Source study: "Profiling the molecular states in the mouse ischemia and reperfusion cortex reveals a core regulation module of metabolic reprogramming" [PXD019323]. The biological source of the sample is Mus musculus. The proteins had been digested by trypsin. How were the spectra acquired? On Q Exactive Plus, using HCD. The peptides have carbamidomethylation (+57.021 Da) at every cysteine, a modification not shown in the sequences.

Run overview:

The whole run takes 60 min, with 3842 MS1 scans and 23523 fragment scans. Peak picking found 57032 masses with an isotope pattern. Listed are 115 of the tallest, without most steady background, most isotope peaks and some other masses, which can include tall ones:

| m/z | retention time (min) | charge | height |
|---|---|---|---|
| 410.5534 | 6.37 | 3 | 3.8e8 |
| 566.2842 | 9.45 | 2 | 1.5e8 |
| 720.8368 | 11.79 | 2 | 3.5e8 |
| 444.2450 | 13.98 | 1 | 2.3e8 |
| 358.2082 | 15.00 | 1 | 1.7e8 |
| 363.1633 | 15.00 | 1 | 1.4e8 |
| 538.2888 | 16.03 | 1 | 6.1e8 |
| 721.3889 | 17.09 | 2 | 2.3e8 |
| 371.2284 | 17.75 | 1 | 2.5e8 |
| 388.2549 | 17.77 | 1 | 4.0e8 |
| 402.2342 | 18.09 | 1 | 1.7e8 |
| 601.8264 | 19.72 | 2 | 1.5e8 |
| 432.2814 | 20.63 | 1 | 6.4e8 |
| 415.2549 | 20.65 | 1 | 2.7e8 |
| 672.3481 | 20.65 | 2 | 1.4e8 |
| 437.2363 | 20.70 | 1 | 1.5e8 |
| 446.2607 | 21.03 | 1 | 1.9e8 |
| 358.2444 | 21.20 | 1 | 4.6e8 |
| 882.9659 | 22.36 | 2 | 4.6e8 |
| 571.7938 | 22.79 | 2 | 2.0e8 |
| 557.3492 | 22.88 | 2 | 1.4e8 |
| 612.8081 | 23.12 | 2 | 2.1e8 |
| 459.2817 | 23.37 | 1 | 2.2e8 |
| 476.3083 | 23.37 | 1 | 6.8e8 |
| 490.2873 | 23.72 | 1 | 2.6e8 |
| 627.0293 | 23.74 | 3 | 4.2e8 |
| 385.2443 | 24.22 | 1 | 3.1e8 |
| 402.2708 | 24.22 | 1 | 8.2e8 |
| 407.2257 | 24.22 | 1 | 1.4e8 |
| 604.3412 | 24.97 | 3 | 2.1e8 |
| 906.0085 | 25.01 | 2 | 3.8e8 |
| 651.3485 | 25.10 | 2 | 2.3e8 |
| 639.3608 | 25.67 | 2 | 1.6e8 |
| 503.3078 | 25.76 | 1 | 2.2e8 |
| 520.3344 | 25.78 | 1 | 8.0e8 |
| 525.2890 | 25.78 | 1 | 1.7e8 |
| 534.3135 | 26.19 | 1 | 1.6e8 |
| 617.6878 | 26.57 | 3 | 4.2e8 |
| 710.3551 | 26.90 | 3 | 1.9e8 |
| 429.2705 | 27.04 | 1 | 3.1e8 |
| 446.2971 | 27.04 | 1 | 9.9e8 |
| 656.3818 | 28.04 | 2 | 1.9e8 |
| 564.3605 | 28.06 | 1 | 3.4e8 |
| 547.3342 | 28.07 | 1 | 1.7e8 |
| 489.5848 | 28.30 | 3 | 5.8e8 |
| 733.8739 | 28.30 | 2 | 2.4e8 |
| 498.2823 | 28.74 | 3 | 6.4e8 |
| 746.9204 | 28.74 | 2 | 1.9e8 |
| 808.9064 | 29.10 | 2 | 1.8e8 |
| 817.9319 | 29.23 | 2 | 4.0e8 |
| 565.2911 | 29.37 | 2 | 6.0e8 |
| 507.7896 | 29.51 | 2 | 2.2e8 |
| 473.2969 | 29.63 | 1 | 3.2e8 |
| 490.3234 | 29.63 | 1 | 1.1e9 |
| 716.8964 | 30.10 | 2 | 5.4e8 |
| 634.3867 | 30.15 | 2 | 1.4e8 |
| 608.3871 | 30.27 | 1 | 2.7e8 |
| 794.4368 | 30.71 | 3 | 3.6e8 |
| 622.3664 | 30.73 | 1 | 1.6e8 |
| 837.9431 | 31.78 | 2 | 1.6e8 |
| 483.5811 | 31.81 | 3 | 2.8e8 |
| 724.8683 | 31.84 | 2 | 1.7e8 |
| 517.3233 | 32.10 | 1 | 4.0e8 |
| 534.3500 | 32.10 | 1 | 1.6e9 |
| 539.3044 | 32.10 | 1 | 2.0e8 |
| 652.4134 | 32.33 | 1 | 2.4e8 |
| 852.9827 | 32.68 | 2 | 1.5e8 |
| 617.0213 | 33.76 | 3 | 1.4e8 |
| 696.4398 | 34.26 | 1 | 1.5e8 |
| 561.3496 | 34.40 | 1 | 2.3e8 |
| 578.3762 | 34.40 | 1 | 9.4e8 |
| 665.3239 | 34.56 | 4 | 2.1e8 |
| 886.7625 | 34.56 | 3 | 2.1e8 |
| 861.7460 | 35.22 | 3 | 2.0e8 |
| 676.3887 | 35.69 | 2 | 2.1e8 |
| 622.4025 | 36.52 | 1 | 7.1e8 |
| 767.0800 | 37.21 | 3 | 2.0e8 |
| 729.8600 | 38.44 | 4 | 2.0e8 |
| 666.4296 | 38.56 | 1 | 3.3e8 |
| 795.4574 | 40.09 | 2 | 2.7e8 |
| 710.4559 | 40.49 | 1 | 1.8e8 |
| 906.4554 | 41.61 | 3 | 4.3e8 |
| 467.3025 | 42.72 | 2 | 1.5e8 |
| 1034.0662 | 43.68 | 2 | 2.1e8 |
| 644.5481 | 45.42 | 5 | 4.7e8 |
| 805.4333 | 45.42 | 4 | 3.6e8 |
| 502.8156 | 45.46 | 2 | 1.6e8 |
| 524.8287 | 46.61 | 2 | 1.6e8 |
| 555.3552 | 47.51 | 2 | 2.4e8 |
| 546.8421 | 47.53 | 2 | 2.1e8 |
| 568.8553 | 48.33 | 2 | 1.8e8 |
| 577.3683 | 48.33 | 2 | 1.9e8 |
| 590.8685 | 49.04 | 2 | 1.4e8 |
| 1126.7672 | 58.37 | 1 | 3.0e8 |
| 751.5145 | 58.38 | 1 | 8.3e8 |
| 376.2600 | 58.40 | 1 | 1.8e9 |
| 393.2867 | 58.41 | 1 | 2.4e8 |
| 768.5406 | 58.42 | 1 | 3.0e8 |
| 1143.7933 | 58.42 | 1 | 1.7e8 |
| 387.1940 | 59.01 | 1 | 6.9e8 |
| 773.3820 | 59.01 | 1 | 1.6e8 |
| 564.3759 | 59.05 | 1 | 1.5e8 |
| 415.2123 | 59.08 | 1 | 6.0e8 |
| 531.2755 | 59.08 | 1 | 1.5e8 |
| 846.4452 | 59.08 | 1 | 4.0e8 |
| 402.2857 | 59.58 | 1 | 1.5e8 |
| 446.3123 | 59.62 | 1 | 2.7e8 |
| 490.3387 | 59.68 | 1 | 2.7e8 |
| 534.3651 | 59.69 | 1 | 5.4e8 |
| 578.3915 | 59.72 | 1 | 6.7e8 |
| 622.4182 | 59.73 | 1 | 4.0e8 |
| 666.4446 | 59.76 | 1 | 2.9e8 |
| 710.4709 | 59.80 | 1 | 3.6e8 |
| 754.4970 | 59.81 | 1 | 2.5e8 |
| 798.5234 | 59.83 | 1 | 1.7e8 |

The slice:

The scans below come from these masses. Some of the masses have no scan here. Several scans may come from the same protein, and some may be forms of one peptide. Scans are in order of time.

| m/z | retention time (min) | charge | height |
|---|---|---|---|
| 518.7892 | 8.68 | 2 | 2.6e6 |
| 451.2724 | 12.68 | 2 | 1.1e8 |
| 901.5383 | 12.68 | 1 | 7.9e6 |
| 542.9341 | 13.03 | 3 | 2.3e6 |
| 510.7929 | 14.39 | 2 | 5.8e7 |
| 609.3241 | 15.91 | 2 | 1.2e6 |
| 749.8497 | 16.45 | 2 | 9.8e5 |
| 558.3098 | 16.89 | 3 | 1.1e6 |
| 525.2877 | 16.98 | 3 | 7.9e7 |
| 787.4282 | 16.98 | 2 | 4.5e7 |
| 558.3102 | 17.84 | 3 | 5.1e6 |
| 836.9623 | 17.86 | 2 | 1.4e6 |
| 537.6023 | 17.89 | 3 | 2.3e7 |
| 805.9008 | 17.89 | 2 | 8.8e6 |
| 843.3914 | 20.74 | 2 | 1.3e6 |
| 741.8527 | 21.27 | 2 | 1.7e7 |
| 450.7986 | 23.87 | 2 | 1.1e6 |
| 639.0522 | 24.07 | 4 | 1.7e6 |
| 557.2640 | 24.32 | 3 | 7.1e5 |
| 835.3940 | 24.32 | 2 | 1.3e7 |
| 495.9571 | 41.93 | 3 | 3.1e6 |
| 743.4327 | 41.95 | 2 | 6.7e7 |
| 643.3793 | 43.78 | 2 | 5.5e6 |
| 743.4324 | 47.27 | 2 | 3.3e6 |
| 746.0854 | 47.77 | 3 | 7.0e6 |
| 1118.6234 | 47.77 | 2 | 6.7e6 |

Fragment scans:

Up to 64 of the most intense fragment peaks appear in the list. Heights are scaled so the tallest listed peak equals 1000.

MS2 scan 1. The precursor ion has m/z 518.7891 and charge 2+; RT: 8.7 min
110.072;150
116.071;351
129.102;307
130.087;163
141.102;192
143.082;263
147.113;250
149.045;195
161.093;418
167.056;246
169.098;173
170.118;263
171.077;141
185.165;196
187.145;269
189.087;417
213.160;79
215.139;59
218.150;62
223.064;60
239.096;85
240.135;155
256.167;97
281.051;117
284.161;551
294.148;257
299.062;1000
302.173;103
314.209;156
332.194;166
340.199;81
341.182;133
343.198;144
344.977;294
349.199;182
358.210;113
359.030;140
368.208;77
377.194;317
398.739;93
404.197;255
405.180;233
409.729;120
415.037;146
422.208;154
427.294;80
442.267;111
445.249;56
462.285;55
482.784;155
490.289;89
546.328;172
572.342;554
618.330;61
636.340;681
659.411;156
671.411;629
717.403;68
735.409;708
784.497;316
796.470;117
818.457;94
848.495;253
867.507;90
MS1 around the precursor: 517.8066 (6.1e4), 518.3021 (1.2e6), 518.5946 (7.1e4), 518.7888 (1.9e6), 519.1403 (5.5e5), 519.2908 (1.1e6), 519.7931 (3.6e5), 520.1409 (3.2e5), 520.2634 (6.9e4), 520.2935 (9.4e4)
Rank 1: STIVK[hydroxyisobutyryl]QM[Oxidation]K (90%)
From: Guanine nucleotide-binding protein G(o) subunit alpha (Gnao1, P18872) (or a close relative)
Matched peaks:
147.113 → y1
294.148 → y2
422.208 → y3
636.340 → y4
735.409 → y5
368.208 → y5++
848.495 → y6
189.087 → b2
302.173 → b3
129.102 → y1-H2O
130.087 → y1-NH3
358.210 → y3-CH4SO
404.197 → y3-H2O
405.180 → y3-NH3
572.342 → y4-CH4SO
618.330 → y4-H2O
671.411 → y5-CH4SO
784.497 → y6-CH4SO
171.077 → b2-H2O
284.161 → b3-H2O
161.093 → a2
314.209 → internal-TIV
427.294 → internal-IVK[hydroxyisobutyryl]
442.267 → internal-VK[hydroxyisobutyryl]Q

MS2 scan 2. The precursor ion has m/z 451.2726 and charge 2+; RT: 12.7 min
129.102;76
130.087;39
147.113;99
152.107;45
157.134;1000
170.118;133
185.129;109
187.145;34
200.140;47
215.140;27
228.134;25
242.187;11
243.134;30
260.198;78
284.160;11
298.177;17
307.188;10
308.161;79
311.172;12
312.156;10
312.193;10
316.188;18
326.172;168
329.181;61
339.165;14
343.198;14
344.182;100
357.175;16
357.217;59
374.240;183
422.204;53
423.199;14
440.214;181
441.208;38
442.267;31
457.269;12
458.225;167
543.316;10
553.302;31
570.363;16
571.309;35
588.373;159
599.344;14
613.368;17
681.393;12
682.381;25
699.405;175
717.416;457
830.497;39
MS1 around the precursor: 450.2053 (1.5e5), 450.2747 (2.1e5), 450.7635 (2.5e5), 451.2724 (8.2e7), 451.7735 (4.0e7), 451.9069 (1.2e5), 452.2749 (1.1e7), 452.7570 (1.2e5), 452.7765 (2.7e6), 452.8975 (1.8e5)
Rank 1: AIEK[hydroxyisobutyryl]NLK (90%)
From: Guanine nucleotide-binding protein G(o) subunit alpha (Gnao1, P18872)
Matched peaks:
147.113 → y1
260.198 → y2
374.240 → y3
588.373 → y4
717.416 → y5
830.497 → y6
185.129 → b2
129.102 → y1-H2O
130.087 → y1-NH3
242.187 → y2-H2O
357.217 → y3-NH3
570.363 → y4-H2O
699.405 → y5-H2O
157.134 → a2
442.267 → precursor-H2O++
200.140 → internal-NL-CO
215.140 → internal-IE-CO
228.134 → internal-NL
243.134 → internal-IE
316.188 → internal-EK[hydroxyisobutyryl]-CO
326.172 → internal-EK[hydroxyisobutyryl]-H2O
329.181 → internal-K[hydroxyisobutyryl]N
344.182 → internal-EK[hydroxyisobutyryl]
440.214 → internal-EK[hydroxyisobutyryl]N-H2O
457.269 → internal-IEK[hydroxyisobutyryl]
458.225 → internal-EK[hydroxyisobutyryl]N
571.309 → internal-IEK[hydroxyisobutyryl]N

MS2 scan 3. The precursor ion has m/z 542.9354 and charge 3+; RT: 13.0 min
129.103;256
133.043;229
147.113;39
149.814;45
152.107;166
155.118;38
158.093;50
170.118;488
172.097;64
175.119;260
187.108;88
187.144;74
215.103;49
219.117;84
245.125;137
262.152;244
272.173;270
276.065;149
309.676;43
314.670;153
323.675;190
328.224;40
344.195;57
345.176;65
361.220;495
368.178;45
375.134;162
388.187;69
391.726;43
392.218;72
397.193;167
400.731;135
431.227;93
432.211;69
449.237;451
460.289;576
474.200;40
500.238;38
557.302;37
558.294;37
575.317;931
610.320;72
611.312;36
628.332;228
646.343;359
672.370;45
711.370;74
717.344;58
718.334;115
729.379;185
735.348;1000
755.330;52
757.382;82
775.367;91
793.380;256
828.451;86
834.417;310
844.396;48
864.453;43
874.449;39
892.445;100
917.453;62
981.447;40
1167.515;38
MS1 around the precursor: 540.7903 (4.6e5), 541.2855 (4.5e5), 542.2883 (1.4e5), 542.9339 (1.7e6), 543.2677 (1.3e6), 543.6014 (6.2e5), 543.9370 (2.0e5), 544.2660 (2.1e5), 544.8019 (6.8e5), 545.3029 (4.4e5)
Rank 1: KTDSK[hydroxyisobutyryl]M[Oxidation]VCDVVSR (90%)
From: Guanine nucleotide-binding protein G(o) subunit alpha (Gnao1, P18872)
Matched peaks:
175.119 → y1
262.152 → y2
361.220 → y3
460.289 → y4
575.317 → y5
735.348 → y6
368.178 → y6++
834.417 → y7
981.447 → y8
500.238 → y12+++
345.176 → b3
432.211 → b4
646.343 → b5
323.675 → b5++
793.380 → b6
397.193 → b6++
892.445 → b7
1167.515 → b9
158.093 → y1-NH3
245.125 → y2-NH3
344.195 → y3-NH3
557.302 → y5-H2O
558.294 → y5-NH3
717.344 → y6-H2O
917.453 → y8-CH4SO
628.332 → b5-H2O
314.670 → b5-H2O++
729.379 → b6-CH4SO
775.367 → b6-H2O
388.187 → b6-H2O++
828.451 → b7-CH4SO
718.334 → b12-NH3++
864.453 → a7
187.108 → internal-VS
215.103 → internal-DV
276.065 → internal-CD
375.134 → internal-VCD
474.200 → internal-VCDV
133.043 → imm. C(cam)

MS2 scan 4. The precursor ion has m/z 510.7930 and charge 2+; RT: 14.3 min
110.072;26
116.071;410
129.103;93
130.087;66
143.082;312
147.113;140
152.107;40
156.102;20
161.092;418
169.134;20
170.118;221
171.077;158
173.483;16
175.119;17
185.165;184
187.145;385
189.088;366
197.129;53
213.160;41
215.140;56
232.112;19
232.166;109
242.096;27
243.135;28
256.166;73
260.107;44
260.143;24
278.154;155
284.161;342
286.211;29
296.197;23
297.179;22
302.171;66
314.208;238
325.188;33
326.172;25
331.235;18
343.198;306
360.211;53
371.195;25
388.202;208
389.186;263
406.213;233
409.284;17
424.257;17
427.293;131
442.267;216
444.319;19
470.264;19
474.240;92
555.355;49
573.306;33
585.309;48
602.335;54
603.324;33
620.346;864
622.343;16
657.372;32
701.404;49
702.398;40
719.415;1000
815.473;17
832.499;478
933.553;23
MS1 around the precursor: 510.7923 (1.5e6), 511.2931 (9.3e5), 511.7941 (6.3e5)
Against scan 1, this peptide measures about 15.99 Da lighter. The peaks in common include that scan's b2, b3 and y1. Moved by the same mass, divided by the ion's charge: that scan's y2 to 278.154, y3 to 406.213, y4 to 620.346, y5 to 719.415, y5++ to 360.211.
Rank 1: STIVK[hydroxyisobutyryl]QMK (90%)
From: Guanine nucleotide-binding protein G(o) subunit alpha (Gnao1, P18872) (or a close relative)
Matched peaks:
147.113 → y1
278.154 → y2
406.213 → y3
620.346 → y4
719.415 → y5
360.211 → y5++
832.499 → y6
933.553 → y7
189.088 → b2
302.171 → b3
129.103 → y1-H2O
130.087 → y1-NH3
260.143 → y2-H2O
388.202 → y3-H2O
389.186 → y3-NH3
602.335 → y4-H2O
603.324 → y4-NH3
815.473 → y6-NH3
171.077 → b2-H2O
284.161 → b3-H2O
161.092 → a2
185.165 → internal-IV-CO
187.145 → internal-TI-CO
197.129 → internal-TI-H2O
213.160 → internal-IV
215.140 → internal-TI
232.112 → internal-QM-CO
260.107 → internal-QM
286.211 → internal-VK[hydroxyisobutyryl]-CO
314.208 → internal-VK[hydroxyisobutyryl]
343.198 → internal-K[hydroxyisobutyryl]Q
427.293 → internal-IVK[hydroxyisobutyryl]
442.267 → internal-VK[hydroxyisobutyryl]Q
474.240 → internal-K[hydroxyisobutyryl]QM
555.355 → internal-IVK[hydroxyisobutyryl]Q
573.306 → internal-VK[hydroxyisobutyryl]QM

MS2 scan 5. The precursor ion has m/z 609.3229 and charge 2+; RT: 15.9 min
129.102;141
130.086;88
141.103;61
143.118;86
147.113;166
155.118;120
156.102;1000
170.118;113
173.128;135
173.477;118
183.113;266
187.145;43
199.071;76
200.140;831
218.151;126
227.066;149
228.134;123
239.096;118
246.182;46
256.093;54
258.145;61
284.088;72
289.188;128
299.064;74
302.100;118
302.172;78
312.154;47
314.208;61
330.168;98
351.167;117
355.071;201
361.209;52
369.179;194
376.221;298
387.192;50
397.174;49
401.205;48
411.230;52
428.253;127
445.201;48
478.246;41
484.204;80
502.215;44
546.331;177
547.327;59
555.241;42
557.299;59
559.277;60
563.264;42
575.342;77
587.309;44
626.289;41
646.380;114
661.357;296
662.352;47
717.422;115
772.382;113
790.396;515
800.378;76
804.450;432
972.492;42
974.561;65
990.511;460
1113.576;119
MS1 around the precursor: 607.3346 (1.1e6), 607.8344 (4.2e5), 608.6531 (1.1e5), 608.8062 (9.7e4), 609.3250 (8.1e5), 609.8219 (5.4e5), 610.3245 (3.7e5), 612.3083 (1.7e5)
Rank 1: NLK[Lactyl]EDGISAAK (75%)
From: Guanine nucleotide-binding protein G(o) subunit alpha (Gnao1, P18872), if the peptide is right
Matched peaks:
147.113 → y1
218.151 → y2
289.188 → y3
376.221 → y4
546.331 → y6
661.357 → y7
790.396 → y8
990.511 → y9
228.134 → b2
428.253 → b3
557.299 → b4
129.102 → y1-H2O
130.086 → y1-NH3
772.382 → y8-H2O
387.192 → y8-NH3++
972.492 → y9-H2O
411.230 → b3-NH3
200.140 → a2
258.145 → internal-GIS
284.088 → internal-EDG-H2O
302.100 → internal-EDG
302.172 → internal-K[Lactyl]E-CO
312.154 → internal-K[Lactyl]E-H2O
314.208 → internal-LK[Lactyl]
330.168 → internal-K[Lactyl]E
502.215 → internal-K[Lactyl]EDG

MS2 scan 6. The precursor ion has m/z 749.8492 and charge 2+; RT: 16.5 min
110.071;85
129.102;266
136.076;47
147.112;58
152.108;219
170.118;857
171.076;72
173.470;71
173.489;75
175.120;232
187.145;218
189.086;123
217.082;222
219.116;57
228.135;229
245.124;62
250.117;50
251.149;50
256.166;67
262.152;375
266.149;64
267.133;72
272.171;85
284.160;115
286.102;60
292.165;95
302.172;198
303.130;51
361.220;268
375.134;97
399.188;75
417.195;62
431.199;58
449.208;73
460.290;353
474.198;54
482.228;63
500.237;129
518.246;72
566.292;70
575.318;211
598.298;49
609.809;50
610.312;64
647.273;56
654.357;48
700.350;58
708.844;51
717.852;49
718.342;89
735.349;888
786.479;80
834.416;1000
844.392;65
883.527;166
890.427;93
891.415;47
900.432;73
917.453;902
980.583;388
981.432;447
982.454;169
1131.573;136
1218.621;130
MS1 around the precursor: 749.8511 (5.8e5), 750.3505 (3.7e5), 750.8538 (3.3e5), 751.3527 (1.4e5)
Against scan 3, the neutral mass is about 128.10 Da lighter. The peaks in common include that scan's y1, y2, y3, y4, y5, y6 and y7. Moved by the same mass: scan 3's b3 to 217.082 (b2 here), b5 to 518.246 (b4 here).
Rank 1: TDSK[hydroxyisobutyryl]M[Oxidation]VCDVVSR (90%)
From: Guanine nucleotide-binding protein G(o) subunit alpha (Gnao1, P18872)
Matched peaks:
175.120 → y1
262.152 → y2
361.220 → y3
460.290 → y4
575.318 → y5
735.349 → y6
834.416 → y7
598.298 → y9++
217.082 → b2
518.246 → b4
245.124 → y2-NH3
917.453 → y8-CH4SO
482.228 → y8-H2O++
1218.621 → y10-CH4SO
286.102 → b3-H2O
500.237 → b4-H2O
647.273 → b5-H2O
700.350 → b6-CH4SO
189.086 → a2
717.852 → precursor-CH4SO++
284.160 → internal-SK[hydroxyisobutyryl]-H2O
302.172 → internal-SK[hydroxyisobutyryl]
375.134 → internal-VCD
431.199 → internal-SK[hydroxyisobutyryl]M[Oxidation]-H2O
449.208 → internal-SK[hydroxyisobutyryl]M[Oxidation]

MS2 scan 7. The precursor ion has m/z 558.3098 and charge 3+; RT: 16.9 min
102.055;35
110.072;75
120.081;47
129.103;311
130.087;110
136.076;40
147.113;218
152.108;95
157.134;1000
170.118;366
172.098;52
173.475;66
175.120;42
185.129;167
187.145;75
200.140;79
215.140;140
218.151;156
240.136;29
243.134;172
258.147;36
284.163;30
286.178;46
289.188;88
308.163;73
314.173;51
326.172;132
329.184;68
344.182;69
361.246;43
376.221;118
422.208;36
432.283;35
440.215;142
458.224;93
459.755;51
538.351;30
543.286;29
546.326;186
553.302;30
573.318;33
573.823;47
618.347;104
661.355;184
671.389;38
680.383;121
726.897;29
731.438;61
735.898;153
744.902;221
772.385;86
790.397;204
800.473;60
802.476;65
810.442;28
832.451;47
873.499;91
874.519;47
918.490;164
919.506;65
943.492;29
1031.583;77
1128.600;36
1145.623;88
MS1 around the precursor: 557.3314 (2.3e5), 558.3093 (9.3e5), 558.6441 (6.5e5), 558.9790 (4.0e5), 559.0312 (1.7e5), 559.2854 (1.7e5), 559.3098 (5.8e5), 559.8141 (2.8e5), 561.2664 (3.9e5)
Compared with scan 2, this peptide measures about 771.38 Da heavier. The peaks in common include that scan's b2 and y1. Moved by the same mass: scan 2's y2 to 1031.583 (y10 here), y3 to 1145.623 (y11 here).
Rank 1: AIEK[hydroxyisobutyryl]NLKEDGISAAK (90%)
From: Guanine nucleotide-binding protein G(o) subunit alpha (Gnao1, P18872)
Matched peaks:
147.113 → y1
218.151 → y2
289.188 → y3
376.221 → y4
546.326 → y6
661.355 → y7
790.397 → y8
918.490 → y9
459.755 → y9++
1031.583 → y10
1145.623 → y11
573.318 → y11++
680.383 → y12++
744.902 → y13++
185.129 → b2
314.173 → b3
129.103 → y1-H2O
130.087 → y1-NH3
200.140 → y2-H2O
772.385 → y8-H2O
1128.600 → y11-NH3
735.898 → y13-H2O++
157.134 → a2
286.178 → a3
215.140 → internal-IE-CO
240.136 → internal-KE-H2O
243.134 → internal-IE
258.147 → internal-KE
326.172 → internal-EK[hydroxyisobutyryl]-H2O
329.184 → internal-K[hydroxyisobutyryl]N
344.182 → internal-EK[hydroxyisobutyryl]
440.215 → internal-EK[hydroxyisobutyryl]N-H2O
458.224 → internal-EK[hydroxyisobutyryl]N
102.055 → imm. E
573.823 → y11++ isotope

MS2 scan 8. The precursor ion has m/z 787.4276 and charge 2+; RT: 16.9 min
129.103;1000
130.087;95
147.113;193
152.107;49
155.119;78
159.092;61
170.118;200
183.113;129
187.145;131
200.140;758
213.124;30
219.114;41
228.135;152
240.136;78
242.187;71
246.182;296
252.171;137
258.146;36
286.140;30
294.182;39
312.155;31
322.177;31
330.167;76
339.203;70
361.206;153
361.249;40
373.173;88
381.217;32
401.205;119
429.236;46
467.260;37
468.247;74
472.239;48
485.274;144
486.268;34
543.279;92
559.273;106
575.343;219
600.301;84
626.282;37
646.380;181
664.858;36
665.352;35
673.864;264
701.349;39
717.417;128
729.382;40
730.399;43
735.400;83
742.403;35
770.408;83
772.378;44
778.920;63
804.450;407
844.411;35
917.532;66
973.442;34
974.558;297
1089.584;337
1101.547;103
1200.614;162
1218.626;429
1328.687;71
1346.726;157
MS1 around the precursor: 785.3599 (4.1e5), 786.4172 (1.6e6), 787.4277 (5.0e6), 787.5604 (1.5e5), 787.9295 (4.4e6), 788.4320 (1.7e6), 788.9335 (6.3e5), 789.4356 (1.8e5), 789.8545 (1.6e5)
Rank 1: NLKEDGISAAK[hydroxyisobutyryl]DVK (90%)
From: Guanine nucleotide-binding protein G(o) subunit alpha (Gnao1, P18872)
Matched peaks:
147.113 → y1
246.182 → y2
361.206 → y3
575.343 → y4
646.380 → y5
717.417 → y6
804.450 → y7
917.532 → y8
974.558 → y9
1089.584 → y10
1218.626 → y11
1346.726 → y12
673.864 → y12++
228.135 → b2
485.274 → b4
600.301 → b5
770.408 → b7
1328.687 → b12
129.103 → y1-H2O
130.087 → y1-NH3
1200.614 → y11-H2O
664.858 → y12-H2O++
665.352 → y12-NH3++
339.203 → b3-NH3
467.260 → b4-H2O
468.247 → b4-NH3
200.140 → a2
778.920 → precursor-NH3++
240.136 → internal-KE-H2O
242.187 → internal-LK
258.146 → internal-KE
286.140 → internal-DGI
330.167 → internal-K[hydroxyisobutyryl]D
373.173 → internal-KED
401.205 → internal-AK[hydroxyisobutyryl]D
429.236 → internal-K[hydroxyisobutyryl]DV
472.239 → internal-AAK[hydroxyisobutyryl]D

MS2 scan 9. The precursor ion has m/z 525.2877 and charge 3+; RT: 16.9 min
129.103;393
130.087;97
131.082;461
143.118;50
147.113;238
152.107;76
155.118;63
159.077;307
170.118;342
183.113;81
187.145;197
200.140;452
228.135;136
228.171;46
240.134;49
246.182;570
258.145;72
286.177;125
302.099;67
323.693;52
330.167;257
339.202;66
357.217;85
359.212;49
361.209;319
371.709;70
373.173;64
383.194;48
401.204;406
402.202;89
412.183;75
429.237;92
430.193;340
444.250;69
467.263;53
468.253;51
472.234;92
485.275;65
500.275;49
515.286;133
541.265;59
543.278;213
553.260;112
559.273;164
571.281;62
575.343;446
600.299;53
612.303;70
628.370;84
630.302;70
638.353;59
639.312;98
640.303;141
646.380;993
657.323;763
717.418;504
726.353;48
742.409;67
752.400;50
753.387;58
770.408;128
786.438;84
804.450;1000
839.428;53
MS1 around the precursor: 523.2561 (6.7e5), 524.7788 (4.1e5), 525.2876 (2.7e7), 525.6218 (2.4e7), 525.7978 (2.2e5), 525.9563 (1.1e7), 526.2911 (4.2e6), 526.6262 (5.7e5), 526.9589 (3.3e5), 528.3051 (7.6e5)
The same neutral mass as scan 8, at another charge and at about the same time. Recurring here: scan 8's b7, y1, y2, y3, y4, y5, y6 and y7.
Rank 1: NLKEDGISAAK[hydroxyisobutyryl]DVK (90%)
From: Guanine nucleotide-binding protein G(o) subunit alpha (Gnao1, P18872)
Matched peaks:
147.113 → y1
246.182 → y2
361.209 → y3
575.343 → y4
646.380 → y5
323.693 → y5++
717.418 → y6
359.212 → y6++
804.450 → y7
228.135 → b2
485.275 → b4
600.299 → b5
657.323 → b6
770.408 → b7
129.103 → y1-H2O
130.087 → y1-NH3
228.171 → y2-H2O
628.370 → y5-H2O
786.438 → y7-H2O
339.202 → b3-NH3
467.263 → b4-H2O
639.312 → b6-H2O
752.400 → b7-H2O
753.387 → b7-NH3
839.428 → b8-H2O
200.140 → a2
742.409 → a7
131.082 → internal-SA-CO
159.077 → internal-SA
240.134 → internal-KE-H2O
258.145 → internal-KE
286.177 → internal-AK[hydroxyisobutyryl]
302.099 → internal-EDG
330.167 → internal-K[hydroxyisobutyryl]D
357.217 → internal-AAK[hydroxyisobutyryl]
373.173 → internal-KED
401.204 → internal-AK[hydroxyisobutyryl]D
429.237 → internal-K[hydroxyisobutyryl]DV
430.193 → internal-KEDG
444.250 → internal-SAAK[hydroxyisobutyryl]
500.275 → internal-AK[hydroxyisobutyryl]DV

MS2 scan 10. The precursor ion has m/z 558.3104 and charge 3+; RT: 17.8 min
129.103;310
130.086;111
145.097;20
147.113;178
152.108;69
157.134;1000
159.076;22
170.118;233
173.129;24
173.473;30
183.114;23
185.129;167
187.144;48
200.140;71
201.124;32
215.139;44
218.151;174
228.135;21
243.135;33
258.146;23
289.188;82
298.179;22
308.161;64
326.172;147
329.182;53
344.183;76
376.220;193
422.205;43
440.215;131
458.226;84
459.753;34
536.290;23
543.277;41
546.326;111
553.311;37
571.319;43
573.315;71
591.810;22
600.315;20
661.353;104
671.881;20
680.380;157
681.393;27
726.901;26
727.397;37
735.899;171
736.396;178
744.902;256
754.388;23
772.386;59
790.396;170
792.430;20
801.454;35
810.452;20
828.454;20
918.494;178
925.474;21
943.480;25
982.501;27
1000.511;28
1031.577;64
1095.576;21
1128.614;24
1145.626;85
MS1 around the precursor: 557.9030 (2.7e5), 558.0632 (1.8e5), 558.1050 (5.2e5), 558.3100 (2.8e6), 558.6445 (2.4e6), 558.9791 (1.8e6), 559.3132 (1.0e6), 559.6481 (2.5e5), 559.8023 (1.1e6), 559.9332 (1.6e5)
Same precursor as scan 7. Shared peaks include that scan's y8, y9, y9++, y10, y11, y11++, y12++ and y13++.
Rank 1: AIEK[hydroxyisobutyryl]NLKEDGISAAK (90%)
From: Guanine nucleotide-binding protein G(o) subunit alpha (Gnao1, P18872)
Matched peaks:
147.113 → y1
218.151 → y2
289.188 → y3
145.097 → y3++
376.220 → y4
546.326 → y6
661.353 → y7
790.396 → y8
918.494 → y9
459.753 → y9++
1031.577 → y10
1145.626 → y11
573.315 → y11++
680.380 → y12++
744.902 → y13++
185.129 → b2
129.103 → y1-H2O
130.086 → y1-NH3
200.140 → y2-H2O
201.124 → y2-NH3
772.386 → y8-H2O
735.899 → y13-H2O++
157.134 → a2
159.076 → internal-SA
215.139 → internal-IE-CO
228.135 → internal-NL
243.135 → internal-IE
258.146 → internal-KE
326.172 → internal-EK[hydroxyisobutyryl]-H2O
329.182 → internal-K[hydroxyisobutyryl]N
344.183 → internal-EK[hydroxyisobutyryl]
440.215 → internal-EK[hydroxyisobutyryl]N-H2O
458.226 → internal-EK[hydroxyisobutyryl]N
736.396 → y13-H2O++ isotope

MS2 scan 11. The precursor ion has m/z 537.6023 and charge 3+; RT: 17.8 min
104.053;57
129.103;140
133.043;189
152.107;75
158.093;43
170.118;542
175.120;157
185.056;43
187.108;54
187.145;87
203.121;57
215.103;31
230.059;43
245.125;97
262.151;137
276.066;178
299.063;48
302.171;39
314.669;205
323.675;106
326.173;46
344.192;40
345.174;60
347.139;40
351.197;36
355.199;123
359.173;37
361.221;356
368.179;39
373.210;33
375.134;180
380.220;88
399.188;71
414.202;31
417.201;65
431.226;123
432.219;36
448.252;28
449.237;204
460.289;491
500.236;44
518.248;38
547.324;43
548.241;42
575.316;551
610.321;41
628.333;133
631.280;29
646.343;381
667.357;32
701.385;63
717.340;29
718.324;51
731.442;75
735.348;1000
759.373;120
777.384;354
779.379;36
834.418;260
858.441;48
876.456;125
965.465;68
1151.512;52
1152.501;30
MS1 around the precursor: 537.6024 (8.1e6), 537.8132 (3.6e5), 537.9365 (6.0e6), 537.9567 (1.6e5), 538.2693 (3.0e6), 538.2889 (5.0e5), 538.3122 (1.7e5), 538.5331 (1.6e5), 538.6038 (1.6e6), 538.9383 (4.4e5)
Compared with scan 3, the neutral mass is about 16.00 Da lighter. The peaks in common include that scan's y1, y2, y3, y4, y5, y6, y6++ and y7. Moved by the same mass: scan 3's b6 to 777.384, b7 to 876.456, b9 to 1151.512, y8 to 965.465.
Rank 1: KTDSK[hydroxyisobutyryl]MVCDVVSR (90%)
From: Guanine nucleotide-binding protein G(o) subunit alpha (Gnao1, P18872)
Matched peaks:
175.120 → y1
262.151 → y2
361.221 → y3
460.289 → y4
575.316 → y5
735.348 → y6
368.179 → y6++
834.418 → y7
965.465 → y8
345.174 → b3
646.343 → b5
323.675 → b5++
777.384 → b6
876.456 → b7
1151.512 → b9
158.093 → y1-NH3
245.125 → y2-NH3
344.192 → y3-NH3
717.340 → y6-H2O
718.324 → y6-NH3
359.173 → y6-H2O++
414.202 → b4-H2O
628.333 → b5-H2O
314.669 → b5-H2O++
759.373 → b6-H2O
858.441 → b7-H2O
187.108 → internal-VS
215.103 → internal-DV
276.066 → internal-CD
302.171 → internal-SK[hydroxyisobutyryl]
375.134 → internal-VCD
399.188 → internal-DSK[hydroxyisobutyryl]-H2O
417.201 → internal-DSK[hydroxyisobutyryl]
518.248 → internal-TDSK[hydroxyisobutyryl]
548.241 → internal-DSK[hydroxyisobutyryl]M
104.053 → imm. M
133.043 → imm. C(cam)

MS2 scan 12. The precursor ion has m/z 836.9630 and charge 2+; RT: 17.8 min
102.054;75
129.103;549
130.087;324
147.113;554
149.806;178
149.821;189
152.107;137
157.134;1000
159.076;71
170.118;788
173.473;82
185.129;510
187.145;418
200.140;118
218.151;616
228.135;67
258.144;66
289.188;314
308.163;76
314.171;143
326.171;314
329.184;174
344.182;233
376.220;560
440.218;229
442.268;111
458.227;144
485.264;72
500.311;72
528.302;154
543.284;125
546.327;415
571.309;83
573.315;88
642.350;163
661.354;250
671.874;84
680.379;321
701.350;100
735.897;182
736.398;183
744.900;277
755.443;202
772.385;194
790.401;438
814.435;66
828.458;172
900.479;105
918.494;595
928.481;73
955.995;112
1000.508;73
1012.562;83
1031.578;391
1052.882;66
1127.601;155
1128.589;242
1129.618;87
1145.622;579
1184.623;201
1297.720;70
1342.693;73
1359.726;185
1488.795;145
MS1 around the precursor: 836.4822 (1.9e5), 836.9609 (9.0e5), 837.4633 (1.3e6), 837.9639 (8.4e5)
Same neutral mass as scan 10, at another charge and at about the same time. Shared peaks include that scan's y7, y8, y9, y10, y11, y11++, y12++ and y13++.
Rank 1: AIEK[hydroxyisobutyryl]NLKEDGISAAK (90%)
From: Guanine nucleotide-binding protein G(o) subunit alpha (Gnao1, P18872)
Matched peaks:
147.113 → y1
218.151 → y2
289.188 → y3
376.220 → y4
546.327 → y6
661.354 → y7
790.401 → y8
918.494 → y9
1031.578 → y10
1145.622 → y11
573.315 → y11++
680.379 → y12++
1488.795 → y13
744.900 → y13++
185.129 → b2
314.171 → b3
528.302 → b4
642.350 → b5
755.443 → b6
442.268 → b7++
1012.562 → b8
1127.601 → b9
1184.623 → b10
1297.720 → b11
129.103 → y1-H2O
130.087 → y1-NH3
200.140 → y2-H2O
772.385 → y8-H2O
900.479 → y9-H2O
1128.589 → y11-NH3
671.874 → y12-NH3++
735.897 → y13-H2O++
736.398 → y13-NH3++
157.134 → a2
500.311 → a4
828.458 → precursor-NH3++
159.076 → internal-SA
228.135 → internal-NL
258.144 → internal-KE
326.171 → internal-EK[hydroxyisobutyryl]-H2O
329.184 → internal-K[hydroxyisobutyryl]N
344.182 → internal-EK[hydroxyisobutyryl]
440.218 → internal-EK[hydroxyisobutyryl]N-H2O
458.227 → internal-EK[hydroxyisobutyryl]N
571.309 → internal-IEK[hydroxyisobutyryl]N
102.054 → imm. E

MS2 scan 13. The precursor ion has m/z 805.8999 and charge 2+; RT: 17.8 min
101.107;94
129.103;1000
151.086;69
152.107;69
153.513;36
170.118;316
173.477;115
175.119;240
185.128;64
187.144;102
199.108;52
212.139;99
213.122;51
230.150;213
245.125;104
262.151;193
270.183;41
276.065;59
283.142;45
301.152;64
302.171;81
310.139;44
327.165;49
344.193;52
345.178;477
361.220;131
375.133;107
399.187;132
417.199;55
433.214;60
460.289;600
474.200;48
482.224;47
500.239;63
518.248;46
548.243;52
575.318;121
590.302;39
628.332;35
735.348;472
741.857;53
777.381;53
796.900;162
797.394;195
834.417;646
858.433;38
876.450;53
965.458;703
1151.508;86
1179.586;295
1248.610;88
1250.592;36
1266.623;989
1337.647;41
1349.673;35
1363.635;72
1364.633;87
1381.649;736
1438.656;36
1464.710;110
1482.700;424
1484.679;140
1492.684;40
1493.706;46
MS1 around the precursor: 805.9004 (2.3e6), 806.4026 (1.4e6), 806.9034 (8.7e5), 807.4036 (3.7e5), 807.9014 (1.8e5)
Same neutral mass as scan 11, at another charge and at about the same time. The peaks in common include that scan's y1, y2, y3, y4, y5, y6, y7 and y8.
Rank 1: KTDSK[hydroxyisobutyryl]MVCDVVSR (85%)
From: Guanine nucleotide-binding protein G(o) subunit alpha (Gnao1, P18872)
Matched peaks:
175.119 → y1
262.151 → y2
361.220 → y3
460.289 → y4
575.318 → y5
735.348 → y6
834.417 → y7
965.458 → y8
1179.586 → y9
590.302 → y9++
1266.623 → y10
1381.649 → y11
1482.700 → y12
741.857 → y12++
230.150 → b2
345.178 → b3
777.381 → b6
876.450 → b7
1151.508 → b9
1250.592 → b10
245.125 → y2-NH3
344.193 → y3-NH3
1248.610 → y10-H2O
1363.635 → y11-H2O
1364.633 → y11-NH3
212.139 → b2-H2O
213.122 → b2-NH3
327.165 → b3-H2O
628.332 → b5-H2O
858.433 → b7-H2O
101.107 → a1
796.900 → precursor-H2O++
797.394 → precursor-NH3++
276.065 → internal-CD
302.171 → internal-SK[hydroxyisobutyryl]
375.133 → internal-VCD
399.187 → internal-DSK[hydroxyisobutyryl]-H2O
417.199 → internal-DSK[hydroxyisobutyryl]
433.214 → internal-SK[hydroxyisobutyryl]M
474.200 → internal-VCDV
518.248 → internal-TDSK[hydroxyisobutyryl]
548.243 → internal-DSK[hydroxyisobutyryl]M

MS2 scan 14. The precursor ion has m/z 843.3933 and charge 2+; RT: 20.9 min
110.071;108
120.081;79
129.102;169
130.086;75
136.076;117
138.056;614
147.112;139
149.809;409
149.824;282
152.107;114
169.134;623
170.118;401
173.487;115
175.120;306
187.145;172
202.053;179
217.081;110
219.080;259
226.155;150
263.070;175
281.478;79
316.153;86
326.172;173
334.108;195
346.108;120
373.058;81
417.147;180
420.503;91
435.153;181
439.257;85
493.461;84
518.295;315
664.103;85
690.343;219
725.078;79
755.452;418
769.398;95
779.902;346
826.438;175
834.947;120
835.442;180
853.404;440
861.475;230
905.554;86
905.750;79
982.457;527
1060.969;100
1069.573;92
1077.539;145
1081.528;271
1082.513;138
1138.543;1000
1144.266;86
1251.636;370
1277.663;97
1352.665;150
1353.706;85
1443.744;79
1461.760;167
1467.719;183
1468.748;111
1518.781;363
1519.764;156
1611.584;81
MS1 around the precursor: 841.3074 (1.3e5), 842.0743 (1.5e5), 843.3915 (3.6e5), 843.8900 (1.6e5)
Rank 1: AM[Oxidation]DTLGVEYGDK[hydroxyisobutyryl]ER (90%)
From: Guanine nucleotide-binding protein G(o) subunit alpha (Gnao1, P18872)
Matched peaks:
175.120 → y1
518.295 → y3
690.343 → y5
853.404 → y6
982.457 → y7
1081.528 → y8
1138.543 → y9
1251.636 → y10
1352.665 → y11
1467.719 → y12
219.080 → b2
334.108 → b3
435.153 → b4
417.147 → b4-H2O
136.076 → imm. Y

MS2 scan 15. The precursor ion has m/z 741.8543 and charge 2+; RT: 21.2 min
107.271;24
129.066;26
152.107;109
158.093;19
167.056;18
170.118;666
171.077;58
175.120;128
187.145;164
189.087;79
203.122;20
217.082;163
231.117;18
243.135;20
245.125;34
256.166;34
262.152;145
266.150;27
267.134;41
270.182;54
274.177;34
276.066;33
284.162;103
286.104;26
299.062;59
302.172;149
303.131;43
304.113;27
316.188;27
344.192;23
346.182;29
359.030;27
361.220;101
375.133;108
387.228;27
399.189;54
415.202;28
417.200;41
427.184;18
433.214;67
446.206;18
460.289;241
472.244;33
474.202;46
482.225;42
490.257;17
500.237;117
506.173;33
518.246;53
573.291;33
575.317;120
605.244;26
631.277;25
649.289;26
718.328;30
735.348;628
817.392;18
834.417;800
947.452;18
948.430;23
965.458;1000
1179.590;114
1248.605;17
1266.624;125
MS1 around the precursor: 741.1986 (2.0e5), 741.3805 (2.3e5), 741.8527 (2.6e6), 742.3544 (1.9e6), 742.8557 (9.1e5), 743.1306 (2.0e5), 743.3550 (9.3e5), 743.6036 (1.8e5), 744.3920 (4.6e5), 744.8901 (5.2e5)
Against scan 6, the neutral mass is about 15.99 Da lighter. Recurring here: that scan's b4, y1, y2, y3, y4, y5, y6 and y7.
Rank 1: TDSK[hydroxyisobutyryl]MVCDVVSR (90%)
From: Guanine nucleotide-binding protein G(o) subunit alpha (Gnao1, P18872)
Matched peaks:
175.120 → y1
262.152 → y2
361.220 → y3
460.289 → y4
575.317 → y5
735.348 → y6
834.417 → y7
965.458 → y8
1179.590 → y9
1266.624 → y10
217.082 → b2
304.113 → b3
518.246 → b4
649.289 → b5
158.093 → y1-NH3
245.125 → y2-NH3
344.192 → y3-NH3
718.328 → y6-NH3
817.392 → y7-NH3
947.452 → y8-H2O
948.430 → y8-NH3
1248.605 → y10-H2O
286.104 → b3-H2O
500.237 → b4-H2O
631.277 → b5-H2O
189.087 → a2
203.122 → internal-MV-CO
231.117 → internal-MV
274.177 → internal-SK[hydroxyisobutyryl]-CO
276.066 → internal-CD
284.162 → internal-SK[hydroxyisobutyryl]-H2O
302.172 → internal-SK[hydroxyisobutyryl]
346.182 → internal-K[hydroxyisobutyryl]M
375.133 → internal-VCD
399.189 → internal-DSK[hydroxyisobutyryl]-H2O
415.202 → internal-SK[hydroxyisobutyryl]M-H2O
417.200 → internal-DSK[hydroxyisobutyryl]
433.214 → internal-SK[hydroxyisobutyryl]M
474.202 → internal-VCDV
506.173 → internal-MVCD

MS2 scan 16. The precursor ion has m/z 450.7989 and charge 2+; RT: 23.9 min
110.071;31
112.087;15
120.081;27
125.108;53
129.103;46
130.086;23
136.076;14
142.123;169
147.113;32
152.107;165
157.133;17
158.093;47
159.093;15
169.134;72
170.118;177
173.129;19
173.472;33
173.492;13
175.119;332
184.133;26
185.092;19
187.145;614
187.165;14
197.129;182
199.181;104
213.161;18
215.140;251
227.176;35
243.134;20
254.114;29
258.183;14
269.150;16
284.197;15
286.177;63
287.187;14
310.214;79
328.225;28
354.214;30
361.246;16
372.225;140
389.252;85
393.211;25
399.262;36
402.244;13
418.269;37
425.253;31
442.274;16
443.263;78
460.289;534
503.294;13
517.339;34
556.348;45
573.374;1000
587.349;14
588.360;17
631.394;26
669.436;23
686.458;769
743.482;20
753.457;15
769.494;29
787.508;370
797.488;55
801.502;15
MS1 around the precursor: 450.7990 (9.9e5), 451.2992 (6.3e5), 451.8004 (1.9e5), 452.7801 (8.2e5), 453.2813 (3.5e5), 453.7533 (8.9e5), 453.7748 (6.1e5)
Rank 1: LTILAK[hydroxyisobutyryl]R (90%)
From: Syntaxin-5 (Stx5, Q8K1E0)
Matched peaks:
175.119 → y1
389.252 → y2
460.289 → y3
573.374 → y4
686.458 → y5
787.508 → y6
215.140 → b2
328.225 → b3
158.093 → y1-NH3
372.225 → y2-NH3
443.263 → y3-NH3
556.348 → y4-NH3
669.436 → y5-NH3
769.494 → y6-H2O
197.129 → b2-H2O
310.214 → b3-H2O
187.145 → a2
199.181 → internal-IL-CO
227.176 → internal-IL
258.183 → internal-AK[hydroxyisobutyryl]-CO
286.177 → internal-AK[hydroxyisobutyryl]
399.262 → internal-LAK[hydroxyisobutyryl]
112.087 → imm. R-NH3

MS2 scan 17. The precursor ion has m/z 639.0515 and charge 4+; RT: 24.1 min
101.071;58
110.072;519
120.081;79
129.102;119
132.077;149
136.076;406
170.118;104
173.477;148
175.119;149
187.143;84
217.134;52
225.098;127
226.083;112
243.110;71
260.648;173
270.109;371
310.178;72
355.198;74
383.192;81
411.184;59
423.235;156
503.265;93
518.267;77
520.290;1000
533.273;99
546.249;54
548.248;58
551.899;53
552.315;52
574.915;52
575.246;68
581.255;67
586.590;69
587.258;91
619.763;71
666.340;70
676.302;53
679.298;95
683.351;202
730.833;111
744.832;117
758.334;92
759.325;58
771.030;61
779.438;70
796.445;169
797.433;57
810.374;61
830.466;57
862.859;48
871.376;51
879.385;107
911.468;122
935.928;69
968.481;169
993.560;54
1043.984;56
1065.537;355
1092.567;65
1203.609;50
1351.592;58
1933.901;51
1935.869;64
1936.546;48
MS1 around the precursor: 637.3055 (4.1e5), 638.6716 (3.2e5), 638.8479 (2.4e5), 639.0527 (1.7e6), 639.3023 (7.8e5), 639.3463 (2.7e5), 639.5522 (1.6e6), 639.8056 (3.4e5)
Rank 1: NQSHK[hydroxyisobutyryl]EMHCLHPGDLYPFTR (85%)
From: Protein SCAI (Scai, Q8C8N2)
Matched peaks:
175.119 → y1
423.235 → y3
520.290 → y4
260.648 → y4++
683.351 → y5
796.445 → y6
911.468 → y7
968.481 → y8
1065.537 → y9
533.273 → y9++
1043.984 → y16++
771.030 → y18+++
243.110 → b2
810.374 → b6
619.763 → b9++
1351.592 → b10
676.302 → b10++
744.832 → b11++
548.248 → b13+++
879.385 → b14++
586.590 → b14+++
935.928 → b15++
503.265 → y4-NH3
225.098 → b2-H2O
226.083 → b2-NH3
270.109 → internal-PGD
383.192 → internal-PGDL
411.184 → internal-HCL
101.071 → imm. Q
110.072 → imm. H
120.081 → imm. F
136.076 → imm. Y

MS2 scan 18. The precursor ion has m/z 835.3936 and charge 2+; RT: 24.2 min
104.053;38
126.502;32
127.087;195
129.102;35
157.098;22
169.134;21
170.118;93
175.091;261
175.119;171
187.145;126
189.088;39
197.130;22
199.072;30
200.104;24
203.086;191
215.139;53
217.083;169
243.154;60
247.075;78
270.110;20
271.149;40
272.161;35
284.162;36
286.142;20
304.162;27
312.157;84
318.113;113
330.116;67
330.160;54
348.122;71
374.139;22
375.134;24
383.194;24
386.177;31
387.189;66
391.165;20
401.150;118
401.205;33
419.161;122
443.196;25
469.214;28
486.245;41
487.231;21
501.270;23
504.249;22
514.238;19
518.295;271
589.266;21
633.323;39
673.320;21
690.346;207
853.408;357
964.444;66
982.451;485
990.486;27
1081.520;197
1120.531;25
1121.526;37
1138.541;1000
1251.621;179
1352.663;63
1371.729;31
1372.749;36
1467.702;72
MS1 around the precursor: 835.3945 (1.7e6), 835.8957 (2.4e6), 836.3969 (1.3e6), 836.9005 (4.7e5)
Against scan 14, this peptide measures about 16.00 Da lighter. Recurring here: scan 14's y5, y6, y7, y8, y9, y10, y11 and y12. Moved by the same mass: scan 14's b2 to 203.086, b3 to 318.113, b4 to 419.161.
Rank 1: AMDTLGVEYGDK[hydroxyisobutyryl]ER (90%)
From: Guanine nucleotide-binding protein G(o) subunit alpha (Gnao1, P18872)
Matched peaks:
175.119 → y1
304.162 → y2
518.295 → y3
633.323 → y4
690.346 → y5
853.408 → y6
982.451 → y7
1081.520 → y8
1138.541 → y9
1251.621 → y10
1352.663 → y11
1467.702 → y12
203.086 → b2
318.113 → b3
419.161 → b4
589.266 → b6
501.270 → y3-NH3
673.320 → y5-NH3
964.444 → y7-H2O
1120.531 → y9-H2O
401.150 → b4-H2O
514.238 → b5-H2O
175.091 → a2
391.165 → a4
129.102 → internal-GV-CO
157.098 → internal-GV
187.145 → internal-TL-CO
189.088 → internal-DT-CO
197.130 → internal-TL-H2O
199.072 → internal-DT-H2O
215.139 → internal-TL
217.083 → internal-DT
247.075 → internal-MD
272.161 → internal-TLG
286.142 → internal-GVE
348.122 → internal-MDT
387.189 → internal-GDK[hydroxyisobutyryl]
104.053 → imm. M

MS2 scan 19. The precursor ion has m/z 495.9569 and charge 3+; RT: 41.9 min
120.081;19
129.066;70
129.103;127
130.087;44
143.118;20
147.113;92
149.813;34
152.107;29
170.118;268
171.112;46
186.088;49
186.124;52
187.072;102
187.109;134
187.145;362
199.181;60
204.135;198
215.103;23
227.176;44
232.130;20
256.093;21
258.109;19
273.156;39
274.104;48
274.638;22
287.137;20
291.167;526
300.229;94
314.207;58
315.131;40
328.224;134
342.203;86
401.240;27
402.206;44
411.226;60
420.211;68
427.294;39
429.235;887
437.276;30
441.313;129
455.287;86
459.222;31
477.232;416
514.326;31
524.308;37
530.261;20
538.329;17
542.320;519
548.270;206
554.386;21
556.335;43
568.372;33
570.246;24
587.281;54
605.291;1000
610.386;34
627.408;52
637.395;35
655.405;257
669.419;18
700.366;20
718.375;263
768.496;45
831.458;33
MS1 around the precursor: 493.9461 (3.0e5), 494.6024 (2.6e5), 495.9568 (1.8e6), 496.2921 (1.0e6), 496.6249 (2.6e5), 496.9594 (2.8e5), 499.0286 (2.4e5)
Rank 1: DVK[hydroxyisobutyryl]LLLLGAGESGK (90%)
From: Guanine nucleotide-binding protein G(o) subunit alpha (Gnao1, P18872)
Matched peaks:
147.113 → y1
204.135 → y2
291.167 → y3
420.211 → y4
477.232 → y5
548.270 → y6
274.638 → y6++
605.291 → y7
718.375 → y8
831.458 → y9
215.103 → b2
429.235 → b3
542.320 → b4
655.405 → b5
768.496 → b6
129.103 → y1-H2O
130.087 → y1-NH3
186.124 → y2-H2O
273.156 → y3-H2O
459.222 → y5-H2O
530.261 → y6-H2O
587.281 → y7-H2O
700.366 → y8-H2O
411.226 → b3-H2O
524.308 → b4-H2O
637.395 → b5-H2O
187.109 → a2
401.240 → a3
514.326 → a4
627.408 → a5
129.066 → internal-GA
143.118 → internal-LG-CO
171.112 → internal-LG
186.088 → internal-GAG
187.072 → internal-GE
199.181 → internal-LL-CO
227.176 → internal-LL
256.093 → internal-GES-H2O
258.109 → internal-AGE
274.104 → internal-GES
300.229 → internal-K[hydroxyisobutyryl]L-CO
314.207 → internal-VK[hydroxyisobutyryl]
315.131 → internal-GAGE
328.224 → internal-K[hydroxyisobutyryl]L
427.294 → internal-VK[hydroxyisobutyryl]L

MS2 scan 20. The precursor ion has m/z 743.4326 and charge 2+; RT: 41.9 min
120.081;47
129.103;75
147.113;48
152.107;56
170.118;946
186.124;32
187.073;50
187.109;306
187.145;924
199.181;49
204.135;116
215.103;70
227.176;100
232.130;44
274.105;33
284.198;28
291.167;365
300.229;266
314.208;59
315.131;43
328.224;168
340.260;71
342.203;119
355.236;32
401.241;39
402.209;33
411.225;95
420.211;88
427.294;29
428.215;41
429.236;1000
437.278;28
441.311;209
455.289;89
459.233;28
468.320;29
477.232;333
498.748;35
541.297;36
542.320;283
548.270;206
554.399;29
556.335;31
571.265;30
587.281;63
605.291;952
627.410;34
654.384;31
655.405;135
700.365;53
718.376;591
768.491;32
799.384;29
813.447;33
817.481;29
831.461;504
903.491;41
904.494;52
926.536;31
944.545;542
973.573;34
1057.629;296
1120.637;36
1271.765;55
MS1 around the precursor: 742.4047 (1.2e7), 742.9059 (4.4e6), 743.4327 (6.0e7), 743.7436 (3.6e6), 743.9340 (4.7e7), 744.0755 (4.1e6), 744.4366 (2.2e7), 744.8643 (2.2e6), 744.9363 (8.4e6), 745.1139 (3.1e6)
The same neutral mass as scan 19, in a different charge state and at about the same time. Shared peaks include scan 19's y2, y3, y4, y5, y6, y7, y8 and y9.
Rank 1: DVK[hydroxyisobutyryl]LLLLGAGESGK (90%)
From: Guanine nucleotide-binding protein G(o) subunit alpha (Gnao1, P18872)
Matched peaks:
147.113 → y1
204.135 → y2
291.167 → y3
420.211 → y4
477.232 → y5
548.270 → y6
605.291 → y7
718.376 → y8
831.461 → y9
944.545 → y10
1057.629 → y11
1271.765 → y12
215.103 → b2
429.236 → b3
542.320 → b4
655.405 → b5
768.491 → b6
129.103 → y1-H2O
186.124 → y2-H2O
587.281 → y7-H2O
700.365 → y8-H2O
813.447 → y9-H2O
926.536 → y10-H2O
411.225 → b3-H2O
187.109 → a2
401.241 → a3
627.410 → a5
187.073 → internal-GE
199.181 → internal-LL-CO
227.176 → internal-LL
274.105 → internal-GES
284.198 → internal-LLG
300.229 → internal-K[hydroxyisobutyryl]L-CO
314.208 → internal-VK[hydroxyisobutyryl]
315.131 → internal-GAGE
328.224 → internal-K[hydroxyisobutyryl]L
340.260 → internal-LLL
355.236 → internal-LLGA
427.294 → internal-VK[hydroxyisobutyryl]L
441.311 → internal-K[hydroxyisobutyryl]LL

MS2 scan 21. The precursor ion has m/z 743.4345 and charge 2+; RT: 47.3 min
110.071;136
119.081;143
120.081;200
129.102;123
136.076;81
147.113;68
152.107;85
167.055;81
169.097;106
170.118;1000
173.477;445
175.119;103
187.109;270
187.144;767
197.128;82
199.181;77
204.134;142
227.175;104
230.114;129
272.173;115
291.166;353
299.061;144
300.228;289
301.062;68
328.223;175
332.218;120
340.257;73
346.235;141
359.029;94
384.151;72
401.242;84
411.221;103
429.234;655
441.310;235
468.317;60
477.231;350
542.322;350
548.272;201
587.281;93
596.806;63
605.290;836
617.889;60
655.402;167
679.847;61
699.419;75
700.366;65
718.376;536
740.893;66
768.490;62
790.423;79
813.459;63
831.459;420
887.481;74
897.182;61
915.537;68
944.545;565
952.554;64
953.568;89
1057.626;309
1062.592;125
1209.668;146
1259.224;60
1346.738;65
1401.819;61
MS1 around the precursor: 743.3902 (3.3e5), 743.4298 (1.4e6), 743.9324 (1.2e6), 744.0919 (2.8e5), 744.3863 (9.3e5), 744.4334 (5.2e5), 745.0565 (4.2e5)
Same precursor as scan 20, but 5 min later. Recurring here: scan 20's y3, y5, y6, y7, y8, y9, y10 and y11.
Rank 1: DVK[hydroxyisobutyryl]LLLLGAGESGK (90%)
From: Guanine nucleotide-binding protein G(o) subunit alpha (Gnao1, P18872)
Matched peaks:
147.113 → y1
204.134 → y2
291.166 → y3
477.231 → y5
548.272 → y6
605.290 → y7
718.376 → y8
831.459 → y9
944.545 → y10
1057.626 → y11
429.234 → b3
542.322 → b4
655.402 → b5
768.490 → b6
129.102 → y1-H2O
587.281 → y7-H2O
700.366 → y8-H2O
813.459 → y9-H2O
411.221 → b3-H2O
187.109 → a2
401.242 → a3
199.181 → internal-LL-CO
227.175 → internal-LL
300.228 → internal-K[hydroxyisobutyryl]L-CO
328.223 → internal-K[hydroxyisobutyryl]L
441.310 → internal-K[hydroxyisobutyryl]LL

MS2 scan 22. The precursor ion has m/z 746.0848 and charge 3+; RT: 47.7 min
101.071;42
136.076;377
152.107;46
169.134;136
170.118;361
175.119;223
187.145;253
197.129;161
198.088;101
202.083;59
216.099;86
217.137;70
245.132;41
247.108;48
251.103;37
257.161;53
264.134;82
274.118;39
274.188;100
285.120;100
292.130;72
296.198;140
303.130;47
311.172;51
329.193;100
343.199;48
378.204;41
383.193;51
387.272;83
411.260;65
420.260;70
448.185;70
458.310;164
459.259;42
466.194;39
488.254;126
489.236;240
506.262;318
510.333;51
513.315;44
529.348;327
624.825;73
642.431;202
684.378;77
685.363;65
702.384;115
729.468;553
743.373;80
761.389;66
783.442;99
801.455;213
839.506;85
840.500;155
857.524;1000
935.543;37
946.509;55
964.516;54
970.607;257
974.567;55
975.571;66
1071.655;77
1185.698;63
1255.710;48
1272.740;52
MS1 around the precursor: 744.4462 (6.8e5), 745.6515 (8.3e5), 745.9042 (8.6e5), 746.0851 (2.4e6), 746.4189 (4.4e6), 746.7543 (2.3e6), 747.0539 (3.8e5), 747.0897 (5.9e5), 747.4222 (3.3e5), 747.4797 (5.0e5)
Rank 1: QYK[hydroxyisobutyryl]PVVYSNTIQSLAAIVR (90%)
From: Guanine nucleotide-binding protein G(o) subunit alpha (Gnao1, P18872)
Matched peaks:
175.119 → y1
274.188 → y2
387.272 → y3
458.310 → y4
529.348 → y5
642.431 → y6
729.468 → y7
857.524 → y8
970.607 → y9
1071.655 → y10
1185.698 → y11
1272.740 → y12
292.130 → b2
506.262 → b3
702.384 → b5
801.455 → b6
964.516 → b7
257.161 → y2-NH3
839.506 → y8-H2O
840.500 → y8-NH3
420.260 → y8-H2O++
1255.710 → y12-NH3
274.118 → b2-H2O
488.254 → b3-H2O
489.236 → b3-NH3
684.378 → b5-H2O
685.363 → b5-NH3
783.442 → b6-H2O
946.509 → b7-H2O
624.825 → b10-H2O++
101.071 → a1
264.134 → a2
169.134 → internal-PV-CO
197.129 → internal-PV
198.088 → internal-NT-H2O
202.083 → internal-SN
216.099 → internal-NT
251.103 → internal-YS
285.120 → internal-SNT-H2O
296.198 → internal-PVV
303.130 → internal-SNT
343.199 → internal-TIQ
378.204 → internal-YK[hydroxyisobutyryl]
411.260 → internal-K[hydroxyisobutyryl]PV
459.259 → internal-PVVY
466.194 → internal-YSNT
510.333 → internal-K[hydroxyisobutyryl]PVV
136.076 → imm. Y

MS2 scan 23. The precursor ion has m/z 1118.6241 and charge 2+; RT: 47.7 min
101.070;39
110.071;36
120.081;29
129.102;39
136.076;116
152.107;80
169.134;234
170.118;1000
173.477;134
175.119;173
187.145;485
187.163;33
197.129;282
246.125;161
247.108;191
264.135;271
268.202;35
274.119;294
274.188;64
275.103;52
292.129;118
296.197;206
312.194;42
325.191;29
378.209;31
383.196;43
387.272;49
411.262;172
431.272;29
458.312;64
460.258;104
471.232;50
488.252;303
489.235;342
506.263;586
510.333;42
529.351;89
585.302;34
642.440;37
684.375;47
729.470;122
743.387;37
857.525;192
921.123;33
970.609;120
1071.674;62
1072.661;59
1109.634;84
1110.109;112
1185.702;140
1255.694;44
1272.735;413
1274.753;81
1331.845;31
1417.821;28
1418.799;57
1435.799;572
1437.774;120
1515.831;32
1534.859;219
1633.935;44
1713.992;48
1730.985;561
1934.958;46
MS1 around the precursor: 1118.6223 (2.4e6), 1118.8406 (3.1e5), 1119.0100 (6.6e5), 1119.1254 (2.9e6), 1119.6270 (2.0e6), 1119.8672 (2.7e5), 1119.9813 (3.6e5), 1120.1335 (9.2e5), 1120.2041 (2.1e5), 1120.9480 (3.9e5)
The same neutral mass as scan 22, in a different charge state and at about the same time. Shared peaks include that scan's y4, y5, y6, y7, y8, y9, y11 and y12.
Rank 1: QYK[hydroxyisobutyryl]PVVYSNTIQSLAAIVR (90%)
From: Guanine nucleotide-binding protein G(o) subunit alpha (Gnao1, P18872)
Matched peaks:
175.119 → y1
274.188 → y2
387.272 → y3
458.312 → y4
529.351 → y5
642.440 → y6
729.470 → y7
857.525 → y8
970.609 → y9
1185.702 → y11
1272.735 → y12
1435.799 → y13
1534.859 → y14
1633.935 → y15
1730.985 → y16
292.129 → b2
506.263 → b3
1255.694 → y12-NH3
274.119 → b2-H2O
275.103 → b2-NH3
488.252 → b3-H2O
489.235 → b3-NH3
585.302 → b4-H2O
684.375 → b5-H2O
101.070 → a1
264.135 → a2
1109.634 → precursor-H2O++
1110.109 → precursor-NH3++
169.134 → internal-PV-CO
197.129 → internal-PV
296.197 → internal-PVV
312.194 → internal-K[hydroxyisobutyryl]P
411.262 → internal-K[hydroxyisobutyryl]PV
510.333 → internal-K[hydroxyisobutyryl]PVV
136.076 → imm. Y

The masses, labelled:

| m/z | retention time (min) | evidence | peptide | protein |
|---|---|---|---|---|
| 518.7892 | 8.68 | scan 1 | STIVK[hydroxyisobutyryl]QM[Oxidation]K | Gnao1 (or a close relative) |
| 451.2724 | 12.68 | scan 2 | AIEK[hydroxyisobutyryl]NLK | Gnao1 |
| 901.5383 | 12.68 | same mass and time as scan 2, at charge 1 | AIEK[hydroxyisobutyryl]NLK | Gnao1 |
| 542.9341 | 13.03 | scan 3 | KTDSK[hydroxyisobutyryl]M[Oxidation]VCDVVSR | Gnao1 |
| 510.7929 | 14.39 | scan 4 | STIVK[hydroxyisobutyryl]QMK | Gnao1 (or a close relative) |
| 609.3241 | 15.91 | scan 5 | NLK[Lactyl]EDGISAAK (uncertain) | Gnao1, if the peptide is right |
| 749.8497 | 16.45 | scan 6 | TDSK[hydroxyisobutyryl]M[Oxidation]VCDVVSR | Gnao1 |
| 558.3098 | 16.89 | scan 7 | AIEK[hydroxyisobutyryl]NLKEDGISAAK | Gnao1 |
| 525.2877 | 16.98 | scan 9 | NLKEDGISAAK[hydroxyisobutyryl]DVK | Gnao1 |
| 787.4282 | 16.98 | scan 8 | NLKEDGISAAK[hydroxyisobutyryl]DVK | Gnao1 |
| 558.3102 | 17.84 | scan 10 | AIEK[hydroxyisobutyryl]NLKEDGISAAK | Gnao1 |
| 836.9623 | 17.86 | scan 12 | AIEK[hydroxyisobutyryl]NLKEDGISAAK | Gnao1 |
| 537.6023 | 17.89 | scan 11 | KTDSK[hydroxyisobutyryl]MVCDVVSR | Gnao1 |
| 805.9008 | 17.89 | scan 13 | KTDSK[hydroxyisobutyryl]MVCDVVSR | Gnao1 |
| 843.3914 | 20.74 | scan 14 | AM[Oxidation]DTLGVEYGDK[hydroxyisobutyryl]ER | Gnao1 |
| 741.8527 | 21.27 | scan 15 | TDSK[hydroxyisobutyryl]MVCDVVSR | Gnao1 |
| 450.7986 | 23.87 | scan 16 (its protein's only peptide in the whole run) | LTILAK[hydroxyisobutyryl]R | Stx5 (rests on one peptide) |
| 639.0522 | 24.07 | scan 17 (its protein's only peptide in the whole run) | NQSHK[hydroxyisobutyryl]EMHCLHPGDLYPFTR | Scai (rests on one peptide) |
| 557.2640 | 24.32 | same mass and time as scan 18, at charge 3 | AMDTLGVEYGDK[hydroxyisobutyryl]ER | Gnao1 |
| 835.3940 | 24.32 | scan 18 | AMDTLGVEYGDK[hydroxyisobutyryl]ER | Gnao1 |
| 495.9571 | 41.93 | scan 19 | DVK[hydroxyisobutyryl]LLLLGAGESGK | Gnao1 |
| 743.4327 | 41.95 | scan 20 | DVK[hydroxyisobutyryl]LLLLGAGESGK | Gnao1 |
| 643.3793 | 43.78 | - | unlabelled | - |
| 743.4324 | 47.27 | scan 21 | DVK[hydroxyisobutyryl]LLLLGAGESGK | Gnao1 |
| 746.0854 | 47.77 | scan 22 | QYK[hydroxyisobutyryl]PVVYSNTIQSLAAIVR | Gnao1 |
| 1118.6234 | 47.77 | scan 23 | QYK[hydroxyisobutyryl]PVVYSNTIQSLAAIVR | Gnao1 |

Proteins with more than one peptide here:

- Scans 1, 2, 3, 4, 6, 7, 8, 9, 10, 11, 12, 13, 14, 15, 18, 19, 20, 21, 22 and 23: 9 peptides of Guanine nucleotide-binding protein G(o) subunit alpha (Gnao1, P18872). These scans cover residues 18-54 and 68-113 of its 354 residues. 1 of the peptides could also come from a close relative. Scan 5 may belong here too.